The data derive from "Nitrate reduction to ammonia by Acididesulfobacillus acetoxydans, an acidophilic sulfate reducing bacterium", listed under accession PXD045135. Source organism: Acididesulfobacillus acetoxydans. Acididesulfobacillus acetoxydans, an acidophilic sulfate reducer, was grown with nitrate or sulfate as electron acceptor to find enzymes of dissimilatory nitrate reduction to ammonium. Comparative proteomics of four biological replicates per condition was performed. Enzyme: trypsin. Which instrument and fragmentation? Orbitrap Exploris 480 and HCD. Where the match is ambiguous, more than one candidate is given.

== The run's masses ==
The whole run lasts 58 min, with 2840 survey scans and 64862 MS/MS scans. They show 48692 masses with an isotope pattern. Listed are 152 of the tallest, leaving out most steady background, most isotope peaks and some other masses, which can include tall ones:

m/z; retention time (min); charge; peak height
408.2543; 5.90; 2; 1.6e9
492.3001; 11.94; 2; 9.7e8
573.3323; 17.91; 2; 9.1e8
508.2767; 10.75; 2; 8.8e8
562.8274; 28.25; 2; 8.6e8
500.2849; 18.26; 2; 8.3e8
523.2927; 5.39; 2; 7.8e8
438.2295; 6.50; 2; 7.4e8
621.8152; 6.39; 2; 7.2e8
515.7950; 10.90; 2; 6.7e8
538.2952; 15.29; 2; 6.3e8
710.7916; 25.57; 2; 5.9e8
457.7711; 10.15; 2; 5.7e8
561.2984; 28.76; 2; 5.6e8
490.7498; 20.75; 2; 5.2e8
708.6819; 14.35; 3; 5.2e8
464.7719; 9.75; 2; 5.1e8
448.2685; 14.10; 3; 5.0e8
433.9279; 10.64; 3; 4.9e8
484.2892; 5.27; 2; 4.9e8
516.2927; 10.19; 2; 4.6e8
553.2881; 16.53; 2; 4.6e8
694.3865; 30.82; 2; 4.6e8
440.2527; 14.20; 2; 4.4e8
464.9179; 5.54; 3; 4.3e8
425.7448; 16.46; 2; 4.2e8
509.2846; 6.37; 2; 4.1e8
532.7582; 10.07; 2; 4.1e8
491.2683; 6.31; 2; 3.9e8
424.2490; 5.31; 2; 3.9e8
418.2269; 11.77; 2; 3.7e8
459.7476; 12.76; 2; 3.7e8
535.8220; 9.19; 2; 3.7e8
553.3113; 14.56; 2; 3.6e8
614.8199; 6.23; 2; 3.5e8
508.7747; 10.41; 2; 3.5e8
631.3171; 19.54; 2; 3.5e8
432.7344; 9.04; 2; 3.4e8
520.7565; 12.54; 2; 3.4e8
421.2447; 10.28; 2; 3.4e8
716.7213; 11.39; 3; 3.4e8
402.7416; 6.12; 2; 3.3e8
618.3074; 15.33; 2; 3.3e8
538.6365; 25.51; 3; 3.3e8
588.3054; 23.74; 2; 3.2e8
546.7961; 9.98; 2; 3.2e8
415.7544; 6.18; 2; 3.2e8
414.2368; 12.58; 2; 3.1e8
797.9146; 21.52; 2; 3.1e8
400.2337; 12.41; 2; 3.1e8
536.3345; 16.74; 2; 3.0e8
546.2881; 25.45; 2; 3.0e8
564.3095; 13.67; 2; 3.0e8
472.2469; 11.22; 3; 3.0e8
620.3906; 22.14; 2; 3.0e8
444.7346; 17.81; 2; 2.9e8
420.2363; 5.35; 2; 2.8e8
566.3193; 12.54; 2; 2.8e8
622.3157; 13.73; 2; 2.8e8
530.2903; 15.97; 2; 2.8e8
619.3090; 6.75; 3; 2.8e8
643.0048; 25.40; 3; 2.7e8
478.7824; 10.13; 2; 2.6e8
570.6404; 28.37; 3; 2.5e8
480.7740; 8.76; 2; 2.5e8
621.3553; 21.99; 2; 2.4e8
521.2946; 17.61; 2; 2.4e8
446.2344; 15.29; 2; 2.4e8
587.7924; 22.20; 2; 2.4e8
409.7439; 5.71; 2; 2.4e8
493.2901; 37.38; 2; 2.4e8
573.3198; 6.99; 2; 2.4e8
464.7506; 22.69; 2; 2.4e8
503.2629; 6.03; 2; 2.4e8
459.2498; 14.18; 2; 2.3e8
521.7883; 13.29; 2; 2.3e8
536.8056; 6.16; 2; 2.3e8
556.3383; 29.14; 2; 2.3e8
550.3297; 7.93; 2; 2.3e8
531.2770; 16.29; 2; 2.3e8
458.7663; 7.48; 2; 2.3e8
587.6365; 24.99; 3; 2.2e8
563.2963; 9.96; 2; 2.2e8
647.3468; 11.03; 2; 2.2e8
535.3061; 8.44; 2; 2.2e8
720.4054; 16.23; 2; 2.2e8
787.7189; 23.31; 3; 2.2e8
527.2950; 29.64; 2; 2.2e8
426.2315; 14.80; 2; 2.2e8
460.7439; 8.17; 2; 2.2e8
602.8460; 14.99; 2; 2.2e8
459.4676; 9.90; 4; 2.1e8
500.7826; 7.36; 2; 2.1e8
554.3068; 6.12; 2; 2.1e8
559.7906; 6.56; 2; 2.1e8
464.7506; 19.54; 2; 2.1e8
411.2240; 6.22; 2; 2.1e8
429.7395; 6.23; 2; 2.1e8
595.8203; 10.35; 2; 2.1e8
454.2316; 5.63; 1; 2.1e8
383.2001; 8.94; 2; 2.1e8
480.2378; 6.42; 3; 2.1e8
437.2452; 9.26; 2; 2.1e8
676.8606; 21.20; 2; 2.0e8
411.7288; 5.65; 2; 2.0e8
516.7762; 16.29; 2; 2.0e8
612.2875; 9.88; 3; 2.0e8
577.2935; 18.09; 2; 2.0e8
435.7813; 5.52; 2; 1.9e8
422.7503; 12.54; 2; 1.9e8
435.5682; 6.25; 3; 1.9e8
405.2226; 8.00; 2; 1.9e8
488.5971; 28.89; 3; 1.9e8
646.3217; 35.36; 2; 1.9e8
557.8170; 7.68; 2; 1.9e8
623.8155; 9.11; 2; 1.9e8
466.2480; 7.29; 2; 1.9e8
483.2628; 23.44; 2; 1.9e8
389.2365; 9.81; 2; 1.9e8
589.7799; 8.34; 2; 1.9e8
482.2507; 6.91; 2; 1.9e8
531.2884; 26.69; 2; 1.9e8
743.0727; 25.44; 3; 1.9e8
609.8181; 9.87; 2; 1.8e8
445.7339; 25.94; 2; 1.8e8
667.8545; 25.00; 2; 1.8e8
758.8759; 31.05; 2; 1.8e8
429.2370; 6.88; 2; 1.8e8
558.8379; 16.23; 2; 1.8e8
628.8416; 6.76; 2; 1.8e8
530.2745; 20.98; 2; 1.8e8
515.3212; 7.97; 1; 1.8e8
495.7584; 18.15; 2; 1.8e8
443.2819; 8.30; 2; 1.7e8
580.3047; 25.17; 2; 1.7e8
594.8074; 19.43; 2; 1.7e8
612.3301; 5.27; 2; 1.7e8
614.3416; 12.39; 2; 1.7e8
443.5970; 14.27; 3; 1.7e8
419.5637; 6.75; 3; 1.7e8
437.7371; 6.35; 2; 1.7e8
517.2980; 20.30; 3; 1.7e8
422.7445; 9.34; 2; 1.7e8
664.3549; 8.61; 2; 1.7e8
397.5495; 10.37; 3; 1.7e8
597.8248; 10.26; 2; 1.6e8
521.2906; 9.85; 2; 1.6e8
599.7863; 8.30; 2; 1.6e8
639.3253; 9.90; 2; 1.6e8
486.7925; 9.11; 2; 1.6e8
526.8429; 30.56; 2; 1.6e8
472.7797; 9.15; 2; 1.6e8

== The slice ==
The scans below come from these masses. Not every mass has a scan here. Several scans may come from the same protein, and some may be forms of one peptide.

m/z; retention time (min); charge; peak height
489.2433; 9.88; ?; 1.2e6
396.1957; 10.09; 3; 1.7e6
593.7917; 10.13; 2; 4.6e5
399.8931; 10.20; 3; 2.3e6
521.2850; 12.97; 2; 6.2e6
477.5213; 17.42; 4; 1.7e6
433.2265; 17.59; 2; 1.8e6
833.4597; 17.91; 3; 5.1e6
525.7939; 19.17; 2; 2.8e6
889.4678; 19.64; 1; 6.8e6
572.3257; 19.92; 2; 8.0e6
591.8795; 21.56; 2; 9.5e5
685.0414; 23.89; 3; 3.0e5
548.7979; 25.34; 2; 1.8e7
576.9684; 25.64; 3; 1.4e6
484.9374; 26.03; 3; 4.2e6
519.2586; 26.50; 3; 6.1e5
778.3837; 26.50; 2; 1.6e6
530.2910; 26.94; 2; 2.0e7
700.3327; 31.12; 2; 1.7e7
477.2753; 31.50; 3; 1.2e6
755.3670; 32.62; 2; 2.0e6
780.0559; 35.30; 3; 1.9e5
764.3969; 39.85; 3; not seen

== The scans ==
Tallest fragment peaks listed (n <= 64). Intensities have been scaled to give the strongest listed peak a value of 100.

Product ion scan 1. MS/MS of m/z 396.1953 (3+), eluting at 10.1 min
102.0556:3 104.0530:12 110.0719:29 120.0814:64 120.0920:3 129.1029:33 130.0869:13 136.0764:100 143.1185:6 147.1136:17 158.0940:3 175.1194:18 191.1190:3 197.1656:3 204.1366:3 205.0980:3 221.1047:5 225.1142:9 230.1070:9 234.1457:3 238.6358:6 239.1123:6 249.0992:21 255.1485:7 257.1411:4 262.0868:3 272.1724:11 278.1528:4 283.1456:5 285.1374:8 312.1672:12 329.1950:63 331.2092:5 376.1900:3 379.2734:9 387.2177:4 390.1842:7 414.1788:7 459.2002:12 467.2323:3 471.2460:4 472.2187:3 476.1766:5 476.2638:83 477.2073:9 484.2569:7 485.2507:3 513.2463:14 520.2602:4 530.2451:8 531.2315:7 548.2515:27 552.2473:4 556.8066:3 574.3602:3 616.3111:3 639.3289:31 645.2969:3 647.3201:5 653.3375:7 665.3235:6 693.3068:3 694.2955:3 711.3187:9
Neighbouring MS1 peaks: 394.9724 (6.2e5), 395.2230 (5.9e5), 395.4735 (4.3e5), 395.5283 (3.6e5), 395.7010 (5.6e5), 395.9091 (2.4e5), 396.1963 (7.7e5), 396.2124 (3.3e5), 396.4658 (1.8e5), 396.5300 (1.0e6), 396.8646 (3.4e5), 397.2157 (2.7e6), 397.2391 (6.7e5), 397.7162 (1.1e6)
Proposed sequence: KNM(+15.99)SAYFGPR
Estimated probability: 99%
Also possible: none
Protein: Beta-lactamase domain protein (DEACI_2376, A0A8S0W8B6)
Annotation: {"136.0764": "imm. Y", "476.2638": "y(4)", "120.0814": "imm. F", "329.1950": "y(3)", "639.3289": "y(5)", "548.2515": "b(5)", "175.1194": "y(1)", "459.2002": "b(4)-H2O", "104.0530": "imm. M", "312.1672": "y(3)-NH3", "272.1724": "y(2)", "230.1070": "b(4)-H2O 2+", "711.3187": "b(6)", "477.2073": "b(4)", "530.2451": "b(5)-H2O", "255.1485": "y(2)-NH3", "484.2569": "b(5)-CH4SO", "390.1842": "b(3)", "531.2315": "b(5)-NH3", "238.6358": "y(4) 2+", "239.1123": "b(4) 2+", "647.3201": "b(6)-CH4SO", "520.2602": "a(5)", "693.3068": "b(6)-H2O", "262.0868": "int(NM(+15.99))", "694.2955": "b(6)-NH3", "205.0980": "int(FG)", "158.0940": "y(1)-NH3"}

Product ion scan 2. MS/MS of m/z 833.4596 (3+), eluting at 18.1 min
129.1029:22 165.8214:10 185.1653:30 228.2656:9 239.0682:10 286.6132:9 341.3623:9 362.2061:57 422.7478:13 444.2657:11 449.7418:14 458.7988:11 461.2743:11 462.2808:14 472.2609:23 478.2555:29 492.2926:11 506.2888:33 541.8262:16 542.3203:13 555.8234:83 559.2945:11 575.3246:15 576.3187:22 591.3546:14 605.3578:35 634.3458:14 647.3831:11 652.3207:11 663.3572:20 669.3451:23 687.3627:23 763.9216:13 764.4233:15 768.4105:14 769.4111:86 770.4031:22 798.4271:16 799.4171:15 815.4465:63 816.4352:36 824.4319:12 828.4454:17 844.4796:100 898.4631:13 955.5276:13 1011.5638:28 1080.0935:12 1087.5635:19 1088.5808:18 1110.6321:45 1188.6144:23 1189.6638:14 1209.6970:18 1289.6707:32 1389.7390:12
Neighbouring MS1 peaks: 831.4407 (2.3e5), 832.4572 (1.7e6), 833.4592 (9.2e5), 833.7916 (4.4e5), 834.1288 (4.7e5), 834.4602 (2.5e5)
Proposed sequence: VLKGNRDEVVVTTDQPLGVTTEK
Estimated probability: 90%
Also possible: none
Protein: serine-type D-Ala-D-Ala carboxypeptidase (DEACI_2545, A0A8S0XY66)
Annotation: {"844.4796": "y(8)", "555.8234": "b(10) 2+", "1110.6321": "b(10)", "605.3578": "b(11) 2+", "506.2888": "b(9) 2+", "1289.6707": "y(12)", "185.1653": "a(2)", "478.2555": "y(4)", "1011.5638": "b(9)", "1188.6144": "y(11)", "129.1029": "y(1)-H2O", "1087.5635": "y(10)", "1209.6970": "b(11)", "764.4233": "b(14) 2+ 13C", "634.3458": "y(6)", "763.9216": "b(14) 2+", "422.7478": "y(8) 2+", "955.5276": "y(9)-NH3"}

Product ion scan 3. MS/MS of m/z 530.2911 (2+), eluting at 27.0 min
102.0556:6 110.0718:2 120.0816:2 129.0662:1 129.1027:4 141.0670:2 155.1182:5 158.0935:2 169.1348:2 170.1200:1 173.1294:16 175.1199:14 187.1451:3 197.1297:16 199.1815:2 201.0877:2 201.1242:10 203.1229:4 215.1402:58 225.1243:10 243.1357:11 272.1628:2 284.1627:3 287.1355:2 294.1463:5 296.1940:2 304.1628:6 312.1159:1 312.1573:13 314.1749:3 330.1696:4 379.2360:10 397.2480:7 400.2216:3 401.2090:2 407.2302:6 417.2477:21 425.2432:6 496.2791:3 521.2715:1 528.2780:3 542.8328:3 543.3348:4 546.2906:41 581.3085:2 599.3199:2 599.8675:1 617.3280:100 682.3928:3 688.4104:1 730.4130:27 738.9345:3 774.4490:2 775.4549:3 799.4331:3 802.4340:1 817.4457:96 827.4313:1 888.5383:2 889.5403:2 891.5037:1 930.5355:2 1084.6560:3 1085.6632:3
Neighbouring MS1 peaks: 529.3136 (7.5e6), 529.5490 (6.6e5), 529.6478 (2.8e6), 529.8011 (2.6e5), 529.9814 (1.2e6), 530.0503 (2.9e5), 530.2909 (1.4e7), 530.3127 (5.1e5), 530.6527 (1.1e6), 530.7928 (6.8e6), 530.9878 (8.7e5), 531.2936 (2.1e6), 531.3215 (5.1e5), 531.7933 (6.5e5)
Proposed sequence: ELSLAELER
Estimated probability: 99%
Also possible: none
Protein: Glutamate dehydrogenase (DEACI_1470, A0A8S0W862)
Annotation: {"617.3280": "y(5)", "817.4457": "y(7)", "215.1402": "a(2)", "546.2906": "y(4)", "730.4130": "y(6)", "417.2477": "y(3)", "173.1294": "int(LS-CO)", "175.1199": "y(1)", "312.1573": "b(3)-H2O", "243.1357": "b(2)", "225.1243": "b(2)-H2O", "201.1242": "int(LS)", "425.2432": "b(4)-H2O", "304.1628": "y(2)", "102.0556": "a(1)", "330.1696": "b(3)", "400.2216": "y(3)-NH3", "528.2780": "y(4)-H2O", "799.4331": "y(7)-H2O", "314.1749": "int(LAE)", "496.2791": "b(5)-H2O", "930.5355": "y(8)", "201.0877": "int(AE)", "272.1628": "int(SLA)", "599.3199": "y(5)-H2O", "287.1355": "y(2)-NH3", "158.0935": "y(1)-NH3"}

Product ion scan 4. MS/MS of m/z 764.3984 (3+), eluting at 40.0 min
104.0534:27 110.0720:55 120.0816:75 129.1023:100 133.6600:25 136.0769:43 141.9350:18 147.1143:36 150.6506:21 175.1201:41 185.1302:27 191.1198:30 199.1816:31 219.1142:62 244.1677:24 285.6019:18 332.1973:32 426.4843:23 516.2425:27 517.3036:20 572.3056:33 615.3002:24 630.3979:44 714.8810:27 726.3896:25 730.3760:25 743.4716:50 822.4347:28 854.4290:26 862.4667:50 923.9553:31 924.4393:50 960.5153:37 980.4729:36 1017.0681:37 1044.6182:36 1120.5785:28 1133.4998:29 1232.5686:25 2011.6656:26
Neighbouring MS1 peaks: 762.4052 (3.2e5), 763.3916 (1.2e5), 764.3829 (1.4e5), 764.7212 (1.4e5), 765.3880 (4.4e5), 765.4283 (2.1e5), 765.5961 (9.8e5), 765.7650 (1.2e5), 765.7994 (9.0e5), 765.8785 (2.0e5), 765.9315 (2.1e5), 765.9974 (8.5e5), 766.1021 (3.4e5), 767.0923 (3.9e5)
Proposed sequence: unidentified

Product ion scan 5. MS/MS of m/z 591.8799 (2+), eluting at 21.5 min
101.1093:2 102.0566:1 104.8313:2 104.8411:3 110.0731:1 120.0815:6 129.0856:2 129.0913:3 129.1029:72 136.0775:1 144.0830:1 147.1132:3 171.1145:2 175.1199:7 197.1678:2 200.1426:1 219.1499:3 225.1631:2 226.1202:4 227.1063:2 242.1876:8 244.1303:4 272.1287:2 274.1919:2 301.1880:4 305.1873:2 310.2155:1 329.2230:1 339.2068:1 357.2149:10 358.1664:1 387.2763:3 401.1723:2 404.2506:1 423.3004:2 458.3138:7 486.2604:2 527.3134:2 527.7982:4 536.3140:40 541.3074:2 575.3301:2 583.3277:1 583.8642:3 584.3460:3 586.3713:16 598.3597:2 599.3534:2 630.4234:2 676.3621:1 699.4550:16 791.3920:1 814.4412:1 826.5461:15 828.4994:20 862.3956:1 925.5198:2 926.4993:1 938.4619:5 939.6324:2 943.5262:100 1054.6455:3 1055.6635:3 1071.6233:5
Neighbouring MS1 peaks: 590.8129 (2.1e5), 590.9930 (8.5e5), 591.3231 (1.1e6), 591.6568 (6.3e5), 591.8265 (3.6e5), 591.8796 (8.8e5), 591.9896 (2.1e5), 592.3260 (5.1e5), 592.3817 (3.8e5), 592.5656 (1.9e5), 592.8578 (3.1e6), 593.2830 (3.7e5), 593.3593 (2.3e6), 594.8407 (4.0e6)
Proposed sequence: KDIPVLLVSAK
Estimated probability: 99%
Also possible: none
Protein: Stage 0 sporulation protein A homolog (DEACI_0904, A0A8S0WEL8)
Annotation: {"129.1029": "y(1)-H2O", "536.3140": "b(5)-NH3", "826.5461": "y(8)", "357.2149": "b(3)", "244.1303": "b(2)", "226.1202": "b(2)-H2O", "1054.6455": "y(10)", "147.1132": "y(1)", "227.1063": "b(2)-NH3", "939.6324": "y(9)", "305.1873": "y(3)", "101.1093": "a(1)", "630.4234": "y(6)", "423.3004": "int(IPVL)", "339.2068": "b(3)-H2O", "329.2230": "a(3)", "310.2155": "int(IPV)", "404.2506": "y(4)"}
Probably mixed in: LKDELQALVR, charge 2, m/z 592.86; its peaks: y(1) 175.1199, b(2) 242.1876, y(3) 387.2763, y(4) 458.3138, b(4) 486.2604, y(5) 586.3713, y(6) 699.4550, y(7) 828.4994, y(8) 943.5262, y(9) 1071.6233

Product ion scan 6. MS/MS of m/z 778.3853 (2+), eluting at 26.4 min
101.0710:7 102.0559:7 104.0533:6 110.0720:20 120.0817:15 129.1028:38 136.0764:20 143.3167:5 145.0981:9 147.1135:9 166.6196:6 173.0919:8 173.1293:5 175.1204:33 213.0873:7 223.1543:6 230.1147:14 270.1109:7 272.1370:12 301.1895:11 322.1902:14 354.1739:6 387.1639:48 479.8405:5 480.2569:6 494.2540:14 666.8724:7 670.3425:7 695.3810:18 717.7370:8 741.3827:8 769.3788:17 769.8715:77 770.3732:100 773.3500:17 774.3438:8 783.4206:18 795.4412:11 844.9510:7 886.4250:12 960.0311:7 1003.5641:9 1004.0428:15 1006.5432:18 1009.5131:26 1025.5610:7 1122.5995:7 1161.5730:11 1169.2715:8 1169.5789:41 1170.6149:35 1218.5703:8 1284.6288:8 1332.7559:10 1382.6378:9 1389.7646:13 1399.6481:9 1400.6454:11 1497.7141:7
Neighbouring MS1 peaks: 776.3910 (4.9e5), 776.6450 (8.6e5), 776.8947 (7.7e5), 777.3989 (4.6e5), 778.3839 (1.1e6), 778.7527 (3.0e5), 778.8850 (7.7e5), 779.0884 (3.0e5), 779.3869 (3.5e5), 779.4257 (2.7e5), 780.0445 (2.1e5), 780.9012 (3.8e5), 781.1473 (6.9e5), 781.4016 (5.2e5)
Proposed sequence: RDDGSLEIFQGYR
Estimated probability: 99%
Also possible: none
Protein: Glutamate dehydrogenase (DEACI_1470, A0A8S0W862)
Annotation: {"770.3732": "p-NH3 2+ 13C", "769.8715": "p-NH3 2+", "387.1639": "b(3)", "1169.5789": "y(10)", "175.1204": "y(1)", "136.0764": "imm. Y", "783.4206": "y(6)", "769.3788": "p-H2O 2+", "773.3500": "b(7)", "120.0817": "imm. F", "272.1370": "b(2)", "886.4250": "b(8)", "1400.6454": "y(12) 13C", "1161.5730": "b(10)", "1399.6481": "y(12)", "1382.6378": "y(12)-NH3", "1284.6288": "y(11)", "1218.5703": "b(11)", "102.0559": "imm. E", "1025.5610": "y(8)", "101.0710": "imm. Q", "670.3425": "y(5)"}

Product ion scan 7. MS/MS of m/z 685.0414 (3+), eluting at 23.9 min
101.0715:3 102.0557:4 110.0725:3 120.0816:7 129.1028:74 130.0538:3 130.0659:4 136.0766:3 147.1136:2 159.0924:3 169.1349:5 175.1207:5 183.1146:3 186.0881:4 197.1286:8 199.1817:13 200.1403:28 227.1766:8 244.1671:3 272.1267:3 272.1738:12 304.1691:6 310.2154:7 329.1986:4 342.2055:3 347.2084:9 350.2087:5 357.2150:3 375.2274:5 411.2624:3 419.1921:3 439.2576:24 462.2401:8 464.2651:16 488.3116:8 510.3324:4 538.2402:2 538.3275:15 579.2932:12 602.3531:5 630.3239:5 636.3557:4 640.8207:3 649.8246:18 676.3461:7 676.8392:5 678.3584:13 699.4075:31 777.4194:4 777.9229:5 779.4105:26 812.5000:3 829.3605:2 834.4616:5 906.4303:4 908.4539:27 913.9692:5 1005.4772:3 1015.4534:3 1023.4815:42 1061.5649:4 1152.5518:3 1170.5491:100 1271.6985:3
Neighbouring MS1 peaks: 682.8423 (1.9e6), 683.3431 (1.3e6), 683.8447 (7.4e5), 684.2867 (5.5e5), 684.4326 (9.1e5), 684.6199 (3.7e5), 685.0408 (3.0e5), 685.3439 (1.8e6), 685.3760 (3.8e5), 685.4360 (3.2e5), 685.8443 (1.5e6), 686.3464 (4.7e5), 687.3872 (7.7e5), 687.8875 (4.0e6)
Proposed sequence: ILWEKDAQQELPPASVTK
Estimated probability: 90%
Also possible: none
Protein: serine-type D-Ala-D-Ala carboxypeptidase (DEACI_2545, A0A8S0XY66)
Annotation: {"129.1028": "y(1)-H2O", "699.4075": "y(7)", "199.1817": "a(2)", "227.1766": "b(2)", "350.2087": "y(7) 2+", "602.3531": "y(6)", "913.9692": "y(16) 2+", "102.0557": "imm. E", "101.0715": "imm. Q", "159.0924": "imm. W", "812.5000": "y(8)", "147.1136": "y(1)"}
Probably mixed in: AKFDETVDAAFR, charge 2, m/z 685.34; its peaks: y(1) 175.1207, b(2) 200.1403, b(3) 347.2084, b(4) 462.2401, y(4) 464.2651, y(5) 579.2932, y(6) 678.3584, y(7) 779.4105, b(8) 906.4303, y(8) 908.4539, y(9) 1023.4815, y(10) 1170.5491

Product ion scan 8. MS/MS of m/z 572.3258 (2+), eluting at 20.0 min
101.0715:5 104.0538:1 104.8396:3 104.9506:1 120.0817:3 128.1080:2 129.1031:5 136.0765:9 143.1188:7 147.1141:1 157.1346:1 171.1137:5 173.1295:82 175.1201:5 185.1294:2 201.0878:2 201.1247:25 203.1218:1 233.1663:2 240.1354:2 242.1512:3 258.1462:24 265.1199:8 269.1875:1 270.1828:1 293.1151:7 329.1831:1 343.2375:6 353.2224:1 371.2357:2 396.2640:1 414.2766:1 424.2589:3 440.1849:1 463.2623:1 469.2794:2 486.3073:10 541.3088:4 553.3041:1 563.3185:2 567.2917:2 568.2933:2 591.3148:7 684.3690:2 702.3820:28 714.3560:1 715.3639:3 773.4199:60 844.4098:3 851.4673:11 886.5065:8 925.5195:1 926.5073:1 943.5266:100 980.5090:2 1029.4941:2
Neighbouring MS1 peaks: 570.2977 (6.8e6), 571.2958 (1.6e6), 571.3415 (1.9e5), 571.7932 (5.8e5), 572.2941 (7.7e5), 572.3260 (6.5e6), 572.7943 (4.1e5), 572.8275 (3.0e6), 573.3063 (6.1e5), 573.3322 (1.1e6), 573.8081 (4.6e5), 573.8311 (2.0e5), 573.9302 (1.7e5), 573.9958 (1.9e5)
Proposed sequence: TVGLAESPLTR
Estimated probability: 99%
Also possible: none
Protein: 5-formyltetrahydrofolate cyclo-ligase-like domain protein (DEACI_1651, A0A8S0W2U0)
Annotation: {"943.5266": "y(9)", "173.1295": "a(2)", "773.4199": "y(7)", "702.3820": "y(6)", "201.1247": "b(2)", "258.1462": "b(3)", "486.3073": "y(4)", "886.5065": "y(8)", "143.1188": "int(GL-CO)", "343.2375": "a(4)", "175.1201": "y(1)", "171.1137": "int(GL)", "242.1512": "int(GLA)", "424.2589": "b(5)-H2O", "371.2357": "b(4)", "563.3185": "p-H2O 2+", "684.3690": "y(6)-H2O", "201.0878": "int(AE)", "469.2794": "y(4)-NH3", "240.1354": "b(3)-H2O", "185.1294": "int(LA)", "925.5195": "y(9)-H2O", "926.5073": "y(9)-NH3", "553.3041": "b(6)-H2O", "270.1828": "int(VGL)", "463.2623": "y(9)-H2O 2+", "353.2224": "b(4)-H2O", "157.1346": "int(LA-CO)"}
Probably mixed in: YEFIGNSSVK, charge 2, m/z 572.29; its peaks: y(1) 147.1141, b(2) 293.1151, b(3) 440.1849, y(6) 591.3148, y(8) 851.4673, y(9) 980.5090

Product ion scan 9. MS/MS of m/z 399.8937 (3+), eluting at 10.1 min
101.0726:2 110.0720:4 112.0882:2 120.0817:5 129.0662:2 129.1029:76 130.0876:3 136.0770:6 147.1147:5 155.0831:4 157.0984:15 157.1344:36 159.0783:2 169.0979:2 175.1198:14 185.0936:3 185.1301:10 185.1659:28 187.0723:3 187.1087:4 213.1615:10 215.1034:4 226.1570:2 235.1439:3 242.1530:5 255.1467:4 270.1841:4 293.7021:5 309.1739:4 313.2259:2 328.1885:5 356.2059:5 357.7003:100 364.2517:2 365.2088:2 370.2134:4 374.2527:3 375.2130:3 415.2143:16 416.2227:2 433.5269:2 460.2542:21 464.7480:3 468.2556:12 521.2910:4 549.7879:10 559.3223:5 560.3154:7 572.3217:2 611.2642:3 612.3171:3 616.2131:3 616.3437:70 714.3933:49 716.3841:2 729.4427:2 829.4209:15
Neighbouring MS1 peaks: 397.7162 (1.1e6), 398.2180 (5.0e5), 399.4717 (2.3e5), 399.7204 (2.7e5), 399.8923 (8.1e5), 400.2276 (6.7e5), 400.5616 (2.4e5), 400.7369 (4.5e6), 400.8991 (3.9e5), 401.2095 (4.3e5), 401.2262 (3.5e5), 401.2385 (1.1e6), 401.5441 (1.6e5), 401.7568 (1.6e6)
Proposed sequence: GVLVDPGGEAKR
Estimated probability: 99%
Also possible: none
Protein: Beta-lactamase domain protein (DEACI_2376, A0A8S0W8B6)
Annotation: {"357.7003": "y(7) 2+", "129.1029": "a(2)", "714.3933": "y(7)", "185.1659": "int(VL-CO)", "415.2143": "y(8) 2+", "829.4209": "y(8)", "157.0984": "b(2)", "175.1198": "y(1)", "213.1615": "int(VL)", "560.3154": "y(5)", "328.1885": "int(LVD)", "309.1739": "y(6) 2+", "187.1087": "int(VD-CO)", "155.0831": "int(PG)", "521.2910": "y(10) 2+", "270.1841": "b(3)", "215.1034": "int(VD)", "374.2527": "y(3)", "464.7480": "y(9) 2+", "187.0723": "int(GE)", "112.0882": "imm. R-NH3", "159.0783": "int(GE-CO)"}
Probably mixed in: ALGVSTPR, charge 2, m/z 400.74; its peaks: b(2) 185.1301, b(3) 242.1530, y(4) 460.2542, y(5) 559.3223, y(6) 616.3437

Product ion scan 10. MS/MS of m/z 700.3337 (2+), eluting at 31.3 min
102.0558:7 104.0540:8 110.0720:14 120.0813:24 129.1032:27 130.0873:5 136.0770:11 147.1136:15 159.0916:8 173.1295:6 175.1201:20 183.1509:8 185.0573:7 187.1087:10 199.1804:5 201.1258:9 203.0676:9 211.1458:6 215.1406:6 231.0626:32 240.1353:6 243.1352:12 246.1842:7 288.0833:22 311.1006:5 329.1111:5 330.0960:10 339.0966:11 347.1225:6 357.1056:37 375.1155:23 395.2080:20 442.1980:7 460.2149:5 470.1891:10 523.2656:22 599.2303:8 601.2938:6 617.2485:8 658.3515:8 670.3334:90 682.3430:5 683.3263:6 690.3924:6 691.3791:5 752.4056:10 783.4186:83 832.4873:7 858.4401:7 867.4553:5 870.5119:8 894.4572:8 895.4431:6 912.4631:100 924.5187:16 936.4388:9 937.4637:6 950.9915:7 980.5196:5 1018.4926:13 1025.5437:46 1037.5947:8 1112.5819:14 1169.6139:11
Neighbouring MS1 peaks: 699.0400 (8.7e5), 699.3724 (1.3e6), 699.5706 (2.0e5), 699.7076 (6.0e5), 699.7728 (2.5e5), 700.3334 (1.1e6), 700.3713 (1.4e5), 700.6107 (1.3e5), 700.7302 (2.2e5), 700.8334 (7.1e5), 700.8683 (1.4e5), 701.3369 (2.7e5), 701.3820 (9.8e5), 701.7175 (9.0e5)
Compared with scan 6, this peptide measures about 156.10 Da lighter. Shared peaks include that scan's y(1), y(5), y(6) and y(8). Moved by the same mass: that scan's b(3) to 231.0626 (b(2) here), b(7) to 617.2485 (b(6) here).
Proposed sequence: DDGSLEIFQGYR
Estimated probability: 99%
Also possible: none
Protein: Glutamate dehydrogenase (DEACI_1470, A0A8S0W862)
Annotation: {"912.4631": "y(7)", "670.3334": "y(5)", "783.4186": "y(6)", "1025.5437": "y(8)", "357.1056": "b(4)-H2O", "231.0626": "b(2)", "120.0813": "imm. F", "375.1155": "b(4)", "288.0833": "b(3)", "523.2656": "y(4)", "395.2080": "y(3)", "175.1201": "y(1)", "1112.5819": "y(9)", "243.1352": "int(LE)", "1169.6139": "y(10)", "136.0770": "imm. Y", "470.1891": "b(5)-H2O", "203.0676": "a(2)", "201.1258": "int(SL)", "617.2485": "b(6)", "599.2303": "b(6)-H2O", "894.4572": "y(7)-H2O", "102.0558": "imm. E", "215.1406": "int(LE-CO)", "895.4431": "y(7)-NH3", "173.1295": "int(SL-CO)", "347.1225": "a(4)"}

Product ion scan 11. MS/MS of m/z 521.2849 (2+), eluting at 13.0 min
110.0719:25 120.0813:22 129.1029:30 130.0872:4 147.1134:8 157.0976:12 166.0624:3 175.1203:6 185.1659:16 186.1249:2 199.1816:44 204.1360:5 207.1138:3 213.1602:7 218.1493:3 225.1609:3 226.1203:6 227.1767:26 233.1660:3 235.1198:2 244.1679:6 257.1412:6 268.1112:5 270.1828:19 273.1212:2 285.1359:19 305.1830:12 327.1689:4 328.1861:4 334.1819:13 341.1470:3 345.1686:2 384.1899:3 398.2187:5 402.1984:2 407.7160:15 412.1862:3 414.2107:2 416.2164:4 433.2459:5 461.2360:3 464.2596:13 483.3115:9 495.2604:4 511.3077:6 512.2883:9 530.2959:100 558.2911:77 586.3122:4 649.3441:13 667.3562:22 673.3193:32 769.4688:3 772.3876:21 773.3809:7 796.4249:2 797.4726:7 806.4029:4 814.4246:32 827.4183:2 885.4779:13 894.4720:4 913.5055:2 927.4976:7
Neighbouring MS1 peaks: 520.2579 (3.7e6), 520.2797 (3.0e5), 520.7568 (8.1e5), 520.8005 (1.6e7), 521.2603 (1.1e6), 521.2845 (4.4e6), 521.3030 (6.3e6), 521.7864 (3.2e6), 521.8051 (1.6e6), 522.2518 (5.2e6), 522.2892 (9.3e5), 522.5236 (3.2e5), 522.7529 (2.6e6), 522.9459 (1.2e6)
Compared with scan 9, this peptide measures about 156.10 Da lighter. The peaks in common include scan 9's b(2) and b(3). Shifted by that mass: scan 9's y(3) to 218.1493 (y(2) here), y(7) to 558.2911 (y(6) here), y(8) to 673.3193 (y(7) here).
Proposed sequence: GVLVDPGGEAK
Estimated probability: 99%
Also possible: none
Protein: Beta-lactamase domain protein (DEACI_2376, A0A8S0W8B6)
Annotation: {"558.2911": "y(6)", "673.3193": "y(7)", "129.1029": "a(2)", "772.3876": "y(8)", "270.1828": "b(3)", "885.4779": "y(9)", "157.0976": "b(2)", "147.1134": "y(1)", "806.4029": "b(9)-H2O", "130.0872": "y(1)-NH3", "328.1861": "int(LVD)", "461.2360": "y(5)", "341.1470": "int(PGGE)", "412.1862": "int(PGGEA)", "218.1493": "y(2)"}
Probably mixed in: LLFHPQTGK, charge 2, m/z 520.80; its peaks: y(2) 204.1360, b(2) 227.1767, y(3) 305.1830, y(4) 433.2459, b(4) 511.3077, y(5) 530.2959, y(6) 667.3562, y(7) 814.4246

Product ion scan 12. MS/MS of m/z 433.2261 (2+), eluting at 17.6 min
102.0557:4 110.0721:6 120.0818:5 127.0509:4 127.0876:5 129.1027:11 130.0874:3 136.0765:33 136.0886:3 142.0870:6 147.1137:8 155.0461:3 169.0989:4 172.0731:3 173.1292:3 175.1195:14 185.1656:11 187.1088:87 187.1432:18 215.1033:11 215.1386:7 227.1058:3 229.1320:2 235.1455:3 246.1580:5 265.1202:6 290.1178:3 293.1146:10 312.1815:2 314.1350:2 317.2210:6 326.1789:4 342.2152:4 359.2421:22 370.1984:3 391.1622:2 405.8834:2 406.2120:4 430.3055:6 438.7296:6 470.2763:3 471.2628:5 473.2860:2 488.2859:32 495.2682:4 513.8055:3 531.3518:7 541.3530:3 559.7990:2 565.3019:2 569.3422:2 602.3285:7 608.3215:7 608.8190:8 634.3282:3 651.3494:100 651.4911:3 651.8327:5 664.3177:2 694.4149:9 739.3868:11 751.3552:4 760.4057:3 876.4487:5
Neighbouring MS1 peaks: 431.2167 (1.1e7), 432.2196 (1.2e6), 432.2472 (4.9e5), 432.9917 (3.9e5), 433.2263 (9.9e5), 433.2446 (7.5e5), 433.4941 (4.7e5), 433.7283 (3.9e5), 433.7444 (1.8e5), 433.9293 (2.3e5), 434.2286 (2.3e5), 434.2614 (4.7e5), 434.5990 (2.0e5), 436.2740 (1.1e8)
Proposed sequence: DVYELAR
Estimated probability: 98%
Also possible: none
Protein: Glutamate dehydrogenase (DEACI_1470, A0A8S0W862)
Annotation: {"651.3494": "y(5)", "187.1088": "a(2)", "136.0765": "imm. Y", "488.2859": "y(4)", "359.2421": "y(3)", "175.1195": "y(1)", "215.1033": "b(2)", "293.1146": "int(YE)", "265.1202": "int(YE-CO)", "471.2628": "y(4)-NH3", "246.1580": "y(2)", "326.1789": "y(5) 2+", "102.0557": "imm. E", "342.2152": "y(3)-NH3", "470.2763": "y(4)-H2O", "634.3282": "y(5)-NH3", "229.1320": "y(2)-NH3"}
Probably mixed in: GNYTLGLK, charge 2, m/z 433.24; its peaks: y(1) 147.1137, b(2) 172.0731, y(3) 317.2210, y(4) 430.3055, y(5) 531.3518, y(6) 694.4149

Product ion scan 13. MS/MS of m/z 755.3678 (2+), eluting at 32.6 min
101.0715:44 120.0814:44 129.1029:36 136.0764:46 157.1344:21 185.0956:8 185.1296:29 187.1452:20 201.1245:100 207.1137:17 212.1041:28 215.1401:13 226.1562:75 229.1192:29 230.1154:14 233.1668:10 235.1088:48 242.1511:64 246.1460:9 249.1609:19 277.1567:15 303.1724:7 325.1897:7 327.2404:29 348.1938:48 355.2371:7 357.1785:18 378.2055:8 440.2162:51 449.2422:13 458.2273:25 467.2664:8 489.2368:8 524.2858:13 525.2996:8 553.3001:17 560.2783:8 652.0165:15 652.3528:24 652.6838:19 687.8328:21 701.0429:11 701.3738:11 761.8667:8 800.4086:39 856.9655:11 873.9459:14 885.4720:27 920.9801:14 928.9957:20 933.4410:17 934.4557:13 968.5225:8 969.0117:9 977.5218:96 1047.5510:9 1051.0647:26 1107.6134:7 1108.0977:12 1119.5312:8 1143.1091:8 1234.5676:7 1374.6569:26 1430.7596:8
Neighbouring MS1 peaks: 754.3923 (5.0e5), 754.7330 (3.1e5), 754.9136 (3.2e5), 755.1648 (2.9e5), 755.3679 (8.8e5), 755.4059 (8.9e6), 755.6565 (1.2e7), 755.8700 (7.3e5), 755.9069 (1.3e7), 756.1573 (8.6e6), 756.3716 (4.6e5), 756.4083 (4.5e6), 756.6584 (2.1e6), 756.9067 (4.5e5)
Proposed sequence: IYNWGFANYAYK
Estimated probability: 90%
Also possible: none
Protein: serine-type D-Ala-D-Ala carboxypeptidase (DEACI_2545, A0A8S0XY66)
Annotation: {"136.0764": "imm. Y", "120.0814": "imm. F", "129.1029": "y(1)-H2O", "249.1609": "a(2)", "933.4410": "y(8)", "277.1567": "b(2)", "1119.5312": "y(9)"}

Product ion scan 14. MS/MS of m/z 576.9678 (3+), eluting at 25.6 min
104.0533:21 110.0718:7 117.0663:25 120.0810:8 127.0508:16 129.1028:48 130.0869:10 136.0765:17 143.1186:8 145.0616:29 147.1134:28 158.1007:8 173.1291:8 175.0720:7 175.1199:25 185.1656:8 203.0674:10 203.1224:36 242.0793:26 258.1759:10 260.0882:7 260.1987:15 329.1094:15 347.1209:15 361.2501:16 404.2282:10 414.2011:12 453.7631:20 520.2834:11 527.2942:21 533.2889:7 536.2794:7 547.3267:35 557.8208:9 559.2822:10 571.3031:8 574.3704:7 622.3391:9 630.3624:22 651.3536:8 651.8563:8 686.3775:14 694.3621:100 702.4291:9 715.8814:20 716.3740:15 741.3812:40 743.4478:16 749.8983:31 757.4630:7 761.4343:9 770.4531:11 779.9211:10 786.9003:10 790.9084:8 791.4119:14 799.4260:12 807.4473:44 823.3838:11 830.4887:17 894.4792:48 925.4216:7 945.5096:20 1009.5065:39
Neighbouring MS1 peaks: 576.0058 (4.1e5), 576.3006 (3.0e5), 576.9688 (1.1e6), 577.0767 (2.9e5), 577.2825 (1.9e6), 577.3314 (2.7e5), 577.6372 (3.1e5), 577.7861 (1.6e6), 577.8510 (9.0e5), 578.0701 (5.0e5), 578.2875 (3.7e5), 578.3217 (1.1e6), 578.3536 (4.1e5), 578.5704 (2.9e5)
Proposed sequence: MVSSFRDVYELARR
Estimated probability: 90%
Also possible: none
Protein: Glutamate dehydrogenase (DEACI_1470, A0A8S0W862)
Annotation: {"807.4473": "y(6)", "741.3812": "y(12)-NH3 2+", "203.1224": "a(2)", "749.8983": "y(12) 2+", "175.1199": "y(1)", "104.0533": "imm. M", "453.7631": "y(7) 2+", "136.0765": "imm. Y", "791.4119": "y(13)-NH3 2+ 13C", "799.4260": "y(13) 2+", "823.3838": "b(7)", "404.2282": "y(6) 2+", "258.1759": "y(4) 2+", "120.0810": "imm. F", "790.9084": "y(13)-NH3 2+", "533.2889": "y(13) 3+"}
Probably mixed in: GSDSIM(+15.99)WTLK, charge 2, m/z 577.28; its peaks: b(2) 145.0616, y(1) 147.1134, b(3) 260.0882, y(2) 260.1987, b(4) 347.1209, y(4) 547.3267, y(5) 694.3621, y(7) 894.4792, y(8) 1009.5065

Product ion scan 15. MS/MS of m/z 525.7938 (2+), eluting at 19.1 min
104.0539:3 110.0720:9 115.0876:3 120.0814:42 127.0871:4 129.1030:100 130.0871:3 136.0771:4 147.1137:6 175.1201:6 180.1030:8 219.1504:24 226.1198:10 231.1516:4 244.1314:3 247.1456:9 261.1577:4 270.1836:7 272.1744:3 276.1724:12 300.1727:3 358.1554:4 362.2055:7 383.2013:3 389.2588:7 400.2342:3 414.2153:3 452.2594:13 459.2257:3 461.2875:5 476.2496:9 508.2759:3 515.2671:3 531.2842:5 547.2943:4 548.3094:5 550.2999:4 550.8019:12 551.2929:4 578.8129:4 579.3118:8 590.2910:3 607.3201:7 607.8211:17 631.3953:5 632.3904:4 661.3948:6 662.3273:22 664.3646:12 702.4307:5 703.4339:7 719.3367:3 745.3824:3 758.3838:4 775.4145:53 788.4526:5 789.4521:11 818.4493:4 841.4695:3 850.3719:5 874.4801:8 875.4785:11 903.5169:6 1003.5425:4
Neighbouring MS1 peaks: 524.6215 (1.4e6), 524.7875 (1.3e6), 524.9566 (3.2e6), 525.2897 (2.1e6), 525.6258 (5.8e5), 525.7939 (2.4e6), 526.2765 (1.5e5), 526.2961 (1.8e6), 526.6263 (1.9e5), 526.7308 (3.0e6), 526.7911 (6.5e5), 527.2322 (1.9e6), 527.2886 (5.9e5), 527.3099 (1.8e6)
Proposed sequence: FKLWNTNK
Estimated probability: 99%
Also possible: none
Protein: serine-type D-Ala-D-Ala carboxypeptidase (DEACI_2545, A0A8S0XY66)
Annotation: {"129.1030": "y(1)-H2O", "775.4145": "y(6)", "120.0814": "imm. F", "662.3273": "y(5)", "452.2594": "y(7) 2+", "276.1724": "b(2)", "476.2496": "y(4)", "362.2055": "y(3)", "389.2588": "b(3)", "903.5169": "y(7)", "147.1137": "y(1)", "758.3838": "y(6)-NH3", "261.1577": "y(2)", "130.0871": "y(1)-NH3", "459.2257": "y(4)-NH3", "414.2153": "int(LWN)", "515.2671": "int(LWNT)", "244.1314": "y(2)-NH3"}

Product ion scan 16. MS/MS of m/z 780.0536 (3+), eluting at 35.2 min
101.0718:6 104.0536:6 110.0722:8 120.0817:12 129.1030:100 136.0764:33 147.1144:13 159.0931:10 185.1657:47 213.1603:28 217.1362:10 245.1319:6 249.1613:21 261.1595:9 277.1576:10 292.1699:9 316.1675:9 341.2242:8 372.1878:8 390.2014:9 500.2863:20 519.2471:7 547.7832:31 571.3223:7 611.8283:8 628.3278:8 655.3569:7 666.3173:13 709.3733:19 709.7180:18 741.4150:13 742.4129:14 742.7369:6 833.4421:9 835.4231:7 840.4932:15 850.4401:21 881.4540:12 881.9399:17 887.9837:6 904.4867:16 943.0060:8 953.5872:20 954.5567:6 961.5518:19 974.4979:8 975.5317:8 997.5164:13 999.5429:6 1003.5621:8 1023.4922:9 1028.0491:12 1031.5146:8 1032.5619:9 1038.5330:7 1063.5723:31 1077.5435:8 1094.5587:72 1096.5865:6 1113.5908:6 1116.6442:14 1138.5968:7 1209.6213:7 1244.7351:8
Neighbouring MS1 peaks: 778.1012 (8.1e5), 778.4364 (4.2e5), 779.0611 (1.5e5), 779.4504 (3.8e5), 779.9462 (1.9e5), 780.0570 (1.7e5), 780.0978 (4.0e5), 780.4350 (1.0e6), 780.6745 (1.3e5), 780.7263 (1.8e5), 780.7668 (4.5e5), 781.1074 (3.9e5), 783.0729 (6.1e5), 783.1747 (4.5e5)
Proposed sequence: IYNWGFANYAYKEFAPAGQK
Estimated probability: 90%
Also possible: none
Protein: serine-type D-Ala-D-Ala carboxypeptidase (DEACI_2545, A0A8S0XY66)
Annotation: {"129.1030": "y(1)-H2O", "136.0764": "imm. Y", "249.1613": "a(2)", "500.2863": "y(5)", "147.1144": "y(1)", "120.0817": "imm. F", "881.4540": "y(16) 2+", "159.0931": "imm. W", "277.1576": "b(2)", "1023.4922": "b(18)-H2O 2+", "975.5317": "y(9)", "1031.5146": "y(18) 2+", "974.4979": "y(17) 2+", "1138.5968": "y(10)", "571.3223": "y(6)", "1209.6213": "y(11)", "101.0718": "imm. Q"}
Probably mixed in: LVAGLKEEIYKPFALFEENK, charge 3, m/z 780.10; its peaks: b(2) 213.1603, y(2) 261.1595, y(3) 390.2014, y(4) 519.2471, y(5) 666.3173, b(8) 840.4932, y(7) 850.4401, y(9) 1094.5587, b(10) 1116.6442, b(11) 1244.7351

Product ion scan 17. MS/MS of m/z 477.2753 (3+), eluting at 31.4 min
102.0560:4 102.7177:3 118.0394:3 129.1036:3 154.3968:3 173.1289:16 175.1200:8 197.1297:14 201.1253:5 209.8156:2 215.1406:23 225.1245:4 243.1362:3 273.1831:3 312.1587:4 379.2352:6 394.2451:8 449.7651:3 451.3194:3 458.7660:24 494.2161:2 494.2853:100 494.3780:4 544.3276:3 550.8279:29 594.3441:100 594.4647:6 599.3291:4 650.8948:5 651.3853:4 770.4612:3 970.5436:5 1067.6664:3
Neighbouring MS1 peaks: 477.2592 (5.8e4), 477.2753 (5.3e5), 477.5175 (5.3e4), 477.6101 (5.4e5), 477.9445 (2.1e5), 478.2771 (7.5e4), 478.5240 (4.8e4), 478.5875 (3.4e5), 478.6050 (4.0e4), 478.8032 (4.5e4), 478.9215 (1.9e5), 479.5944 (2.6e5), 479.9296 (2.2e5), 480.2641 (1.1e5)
Proposed sequence: ELSLAELERLTR
Estimated probability: 99%
Also possible: none
Protein: Glutamate dehydrogenase (DEACI_1470, A0A8S0W862)
Annotation: {"494.2853": "y(8) 2+", "594.3441": "y(10) 2+", "550.8279": "y(9) 2+", "458.7660": "y(7) 2+", "215.1406": "a(2)", "173.1289": "int(LS-CO)", "394.2451": "y(6) 2+", "175.1200": "y(1)", "970.5436": "y(8)-NH3", "201.1253": "int(LS)", "102.0560": "a(1)", "312.1587": "b(3)-H2O", "225.1245": "b(2)-H2O", "449.7651": "y(7)-H2O 2+", "770.4612": "y(6)-NH3", "273.1831": "y(4) 2+", "243.1362": "b(2)"}

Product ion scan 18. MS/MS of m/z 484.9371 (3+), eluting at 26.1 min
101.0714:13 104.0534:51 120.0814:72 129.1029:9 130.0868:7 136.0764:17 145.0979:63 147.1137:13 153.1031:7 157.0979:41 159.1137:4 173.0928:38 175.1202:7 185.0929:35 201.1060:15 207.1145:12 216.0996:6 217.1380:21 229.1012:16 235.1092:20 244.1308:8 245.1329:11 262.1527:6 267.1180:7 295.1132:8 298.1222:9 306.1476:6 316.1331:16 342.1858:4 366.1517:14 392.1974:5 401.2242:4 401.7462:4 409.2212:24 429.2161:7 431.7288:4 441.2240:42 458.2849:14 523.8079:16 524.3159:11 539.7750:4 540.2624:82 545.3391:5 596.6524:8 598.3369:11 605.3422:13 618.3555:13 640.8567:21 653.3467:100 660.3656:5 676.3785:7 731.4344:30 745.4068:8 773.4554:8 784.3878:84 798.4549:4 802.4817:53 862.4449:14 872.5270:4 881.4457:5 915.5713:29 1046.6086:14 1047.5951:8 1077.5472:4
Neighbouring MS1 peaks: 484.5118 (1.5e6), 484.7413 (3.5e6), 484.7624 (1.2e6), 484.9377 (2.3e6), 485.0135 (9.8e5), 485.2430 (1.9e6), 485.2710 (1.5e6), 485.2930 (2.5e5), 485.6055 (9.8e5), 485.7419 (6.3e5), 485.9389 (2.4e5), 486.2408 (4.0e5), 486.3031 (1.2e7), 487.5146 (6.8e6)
Proposed sequence: TAAYMIALSRVEK
Estimated probability: 99%
Also possible: none
Protein: Glutamate dehydrogenase (DEACI_1470, A0A8S0W862)
Annotation: {"145.0979": "a(2)", "802.4817": "y(7)", "104.0534": "imm. M", "173.0928": "b(2)", "731.4344": "y(6)", "915.5713": "y(8)", "640.8567": "y(11) 2+", "136.0764": "imm. Y", "523.8079": "y(9) 2+", "1046.6086": "y(9)", "458.2849": "y(8) 2+", "366.1517": "int(AYM)", "605.3422": "y(10) 2+", "147.1137": "y(1)", "618.3555": "y(5)", "129.1029": "y(1)-H2O", "244.1308": "b(3)", "130.0868": "y(1)-NH3", "676.3785": "y(12) 2+", "306.1476": "int(AAY)", "401.7462": "y(7) 2+"}
Probably mixed in: SPMLMFSR, charge 2, m/z 484.74; its peaks: y(1) 175.1202, b(2) 185.0929, y(2) 262.1527, b(3) 316.1331, y(3) 409.2212, b(4) 429.2161, y(4) 540.2624, y(5) 653.3467, y(6) 784.3878, y(7) 881.4457

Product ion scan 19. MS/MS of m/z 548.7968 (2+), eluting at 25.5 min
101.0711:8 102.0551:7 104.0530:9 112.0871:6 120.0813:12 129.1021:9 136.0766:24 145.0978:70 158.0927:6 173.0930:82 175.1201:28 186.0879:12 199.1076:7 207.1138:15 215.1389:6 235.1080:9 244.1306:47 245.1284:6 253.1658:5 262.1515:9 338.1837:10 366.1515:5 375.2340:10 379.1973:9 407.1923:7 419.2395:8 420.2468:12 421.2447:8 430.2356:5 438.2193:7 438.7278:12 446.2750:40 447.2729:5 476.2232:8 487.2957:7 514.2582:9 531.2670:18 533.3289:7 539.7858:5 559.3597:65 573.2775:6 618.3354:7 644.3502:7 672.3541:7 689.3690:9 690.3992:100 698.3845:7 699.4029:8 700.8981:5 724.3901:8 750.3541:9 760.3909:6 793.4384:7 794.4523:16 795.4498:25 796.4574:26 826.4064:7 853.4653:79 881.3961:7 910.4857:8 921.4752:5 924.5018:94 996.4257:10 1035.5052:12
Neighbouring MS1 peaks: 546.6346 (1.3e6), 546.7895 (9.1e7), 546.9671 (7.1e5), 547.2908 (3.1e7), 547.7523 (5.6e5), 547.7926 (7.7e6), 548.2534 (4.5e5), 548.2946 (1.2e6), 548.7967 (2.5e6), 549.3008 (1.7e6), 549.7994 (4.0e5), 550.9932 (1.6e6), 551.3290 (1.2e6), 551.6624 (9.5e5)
Relative to scan 18, the neutral mass is about 356.21 Da lighter. Recurring here: scan 18's b(2) and b(3). Shifted by that mass: that scan's y(5) to 262.1515 (y(2) here), y(6) to 375.2340 (y(3) here), y(7) to 446.2750 (y(4) here), y(8) to 559.3597 (y(5) here), y(9) to 690.3992 (y(6) here).
Proposed sequence: TAAYMIALSR
Estimated probability: 99%
Also possible: none
Protein: Glutamate dehydrogenase (DEACI_1470, A0A8S0W862)
Annotation: {"690.3992": "y(6)", "924.5018": "y(8)", "173.0930": "b(2)", "853.4653": "y(7)", "145.0978": "a(2)", "559.3597": "y(5)", "244.1306": "b(3)", "446.2750": "y(4)", "175.1201": "y(1)", "136.0766": "imm. Y", "207.1138": "int(AY-CO)", "375.2340": "y(3)", "104.0530": "imm. M", "262.1515": "y(2)", "379.1973": "a(4)", "235.1080": "int(AY)", "407.1923": "b(4)", "158.0927": "y(1)-NH3", "245.1284": "y(2)-NH3", "112.0871": "imm. R-NH3", "366.1515": "int(AYM)"}

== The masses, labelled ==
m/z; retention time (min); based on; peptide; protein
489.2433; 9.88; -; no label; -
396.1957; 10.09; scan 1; KNM(+15.99)SAYFGPR; Beta-lactamase domain protein (A0A8S0W8B6)
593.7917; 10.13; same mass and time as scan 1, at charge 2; KNM(+15.99)SAYFGPR; Beta-lactamase domain protein (A0A8S0W8B6)
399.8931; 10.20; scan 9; GVLVDPGGEAKR; Beta-lactamase domain protein (A0A8S0W8B6)
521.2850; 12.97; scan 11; GVLVDPGGEAK; Beta-lactamase domain protein (A0A8S0W8B6)
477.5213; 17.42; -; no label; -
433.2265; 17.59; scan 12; DVYELAR; Glutamate dehydrogenase (A0A8S0W862)
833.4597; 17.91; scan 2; VLKGNRDEVVVTTDQPLGVTTEK; serine-type D-Ala-D-Ala carboxypeptidase (A0A8S0XY66)
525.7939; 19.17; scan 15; FKLWNTNK; serine-type D-Ala-D-Ala carboxypeptidase (A0A8S0XY66)
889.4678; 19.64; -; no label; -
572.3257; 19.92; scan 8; TVGLAESPLTR; 5-formyltetrahydrofolate cyclo-ligase-like domain protein (A0A8S0W2U0)
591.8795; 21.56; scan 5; KDIPVLLVSAK; Stage 0 sporulation protein A homolog (A0A8S0WEL8)
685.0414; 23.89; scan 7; ILWEKDAQQELPPASVTK; serine-type D-Ala-D-Ala carboxypeptidase (A0A8S0XY66)
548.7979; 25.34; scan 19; TAAYMIALSR; Glutamate dehydrogenase (A0A8S0W862)
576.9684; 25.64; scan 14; MVSSFRDVYELARR; Glutamate dehydrogenase (A0A8S0W862)
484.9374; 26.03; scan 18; TAAYMIALSRVEK; Glutamate dehydrogenase (A0A8S0W862)
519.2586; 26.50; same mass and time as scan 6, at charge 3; RDDGSLEIFQGYR; Glutamate dehydrogenase (A0A8S0W862)
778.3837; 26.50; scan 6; RDDGSLEIFQGYR; Glutamate dehydrogenase (A0A8S0W862)
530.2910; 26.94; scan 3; ELSLAELER; Glutamate dehydrogenase (A0A8S0W862)
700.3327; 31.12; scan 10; DDGSLEIFQGYR; Glutamate dehydrogenase (A0A8S0W862)
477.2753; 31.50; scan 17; ELSLAELERLTR; Glutamate dehydrogenase (A0A8S0W862)
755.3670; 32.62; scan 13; IYNWGFANYAYK; serine-type D-Ala-D-Ala carboxypeptidase (A0A8S0XY66)
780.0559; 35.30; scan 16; IYNWGFANYAYKEFAPAGQK; serine-type D-Ala-D-Ala carboxypeptidase (A0A8S0XY66)
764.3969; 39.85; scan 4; no label; -

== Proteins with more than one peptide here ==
- Scans 1, 9 and 11: 3 peptides of Beta-lactamase domain protein (DEACI_2376, A0A8S0W8B6). These scans cover residues 25-36 and 90-99 of its 204 residues.
- Scans 2, 7, 13, 15 and 16: 5 peptides of serine-type D-Ala-D-Ala carboxypeptidase (DEACI_2545, A0A8S0XY66). These scans cover residues 48-65, 206-213, 267-286 and 292-314 of its 382 residues.
- Scans 3, 6, 10, 12, 14, 17, 18 and 19: 8 peptides of Glutamate dehydrogenase (DEACI_1470, A0A8S0W862). These scans cover residues 53-65, 121-132, 381-394 and 401-413 of its 422 residues.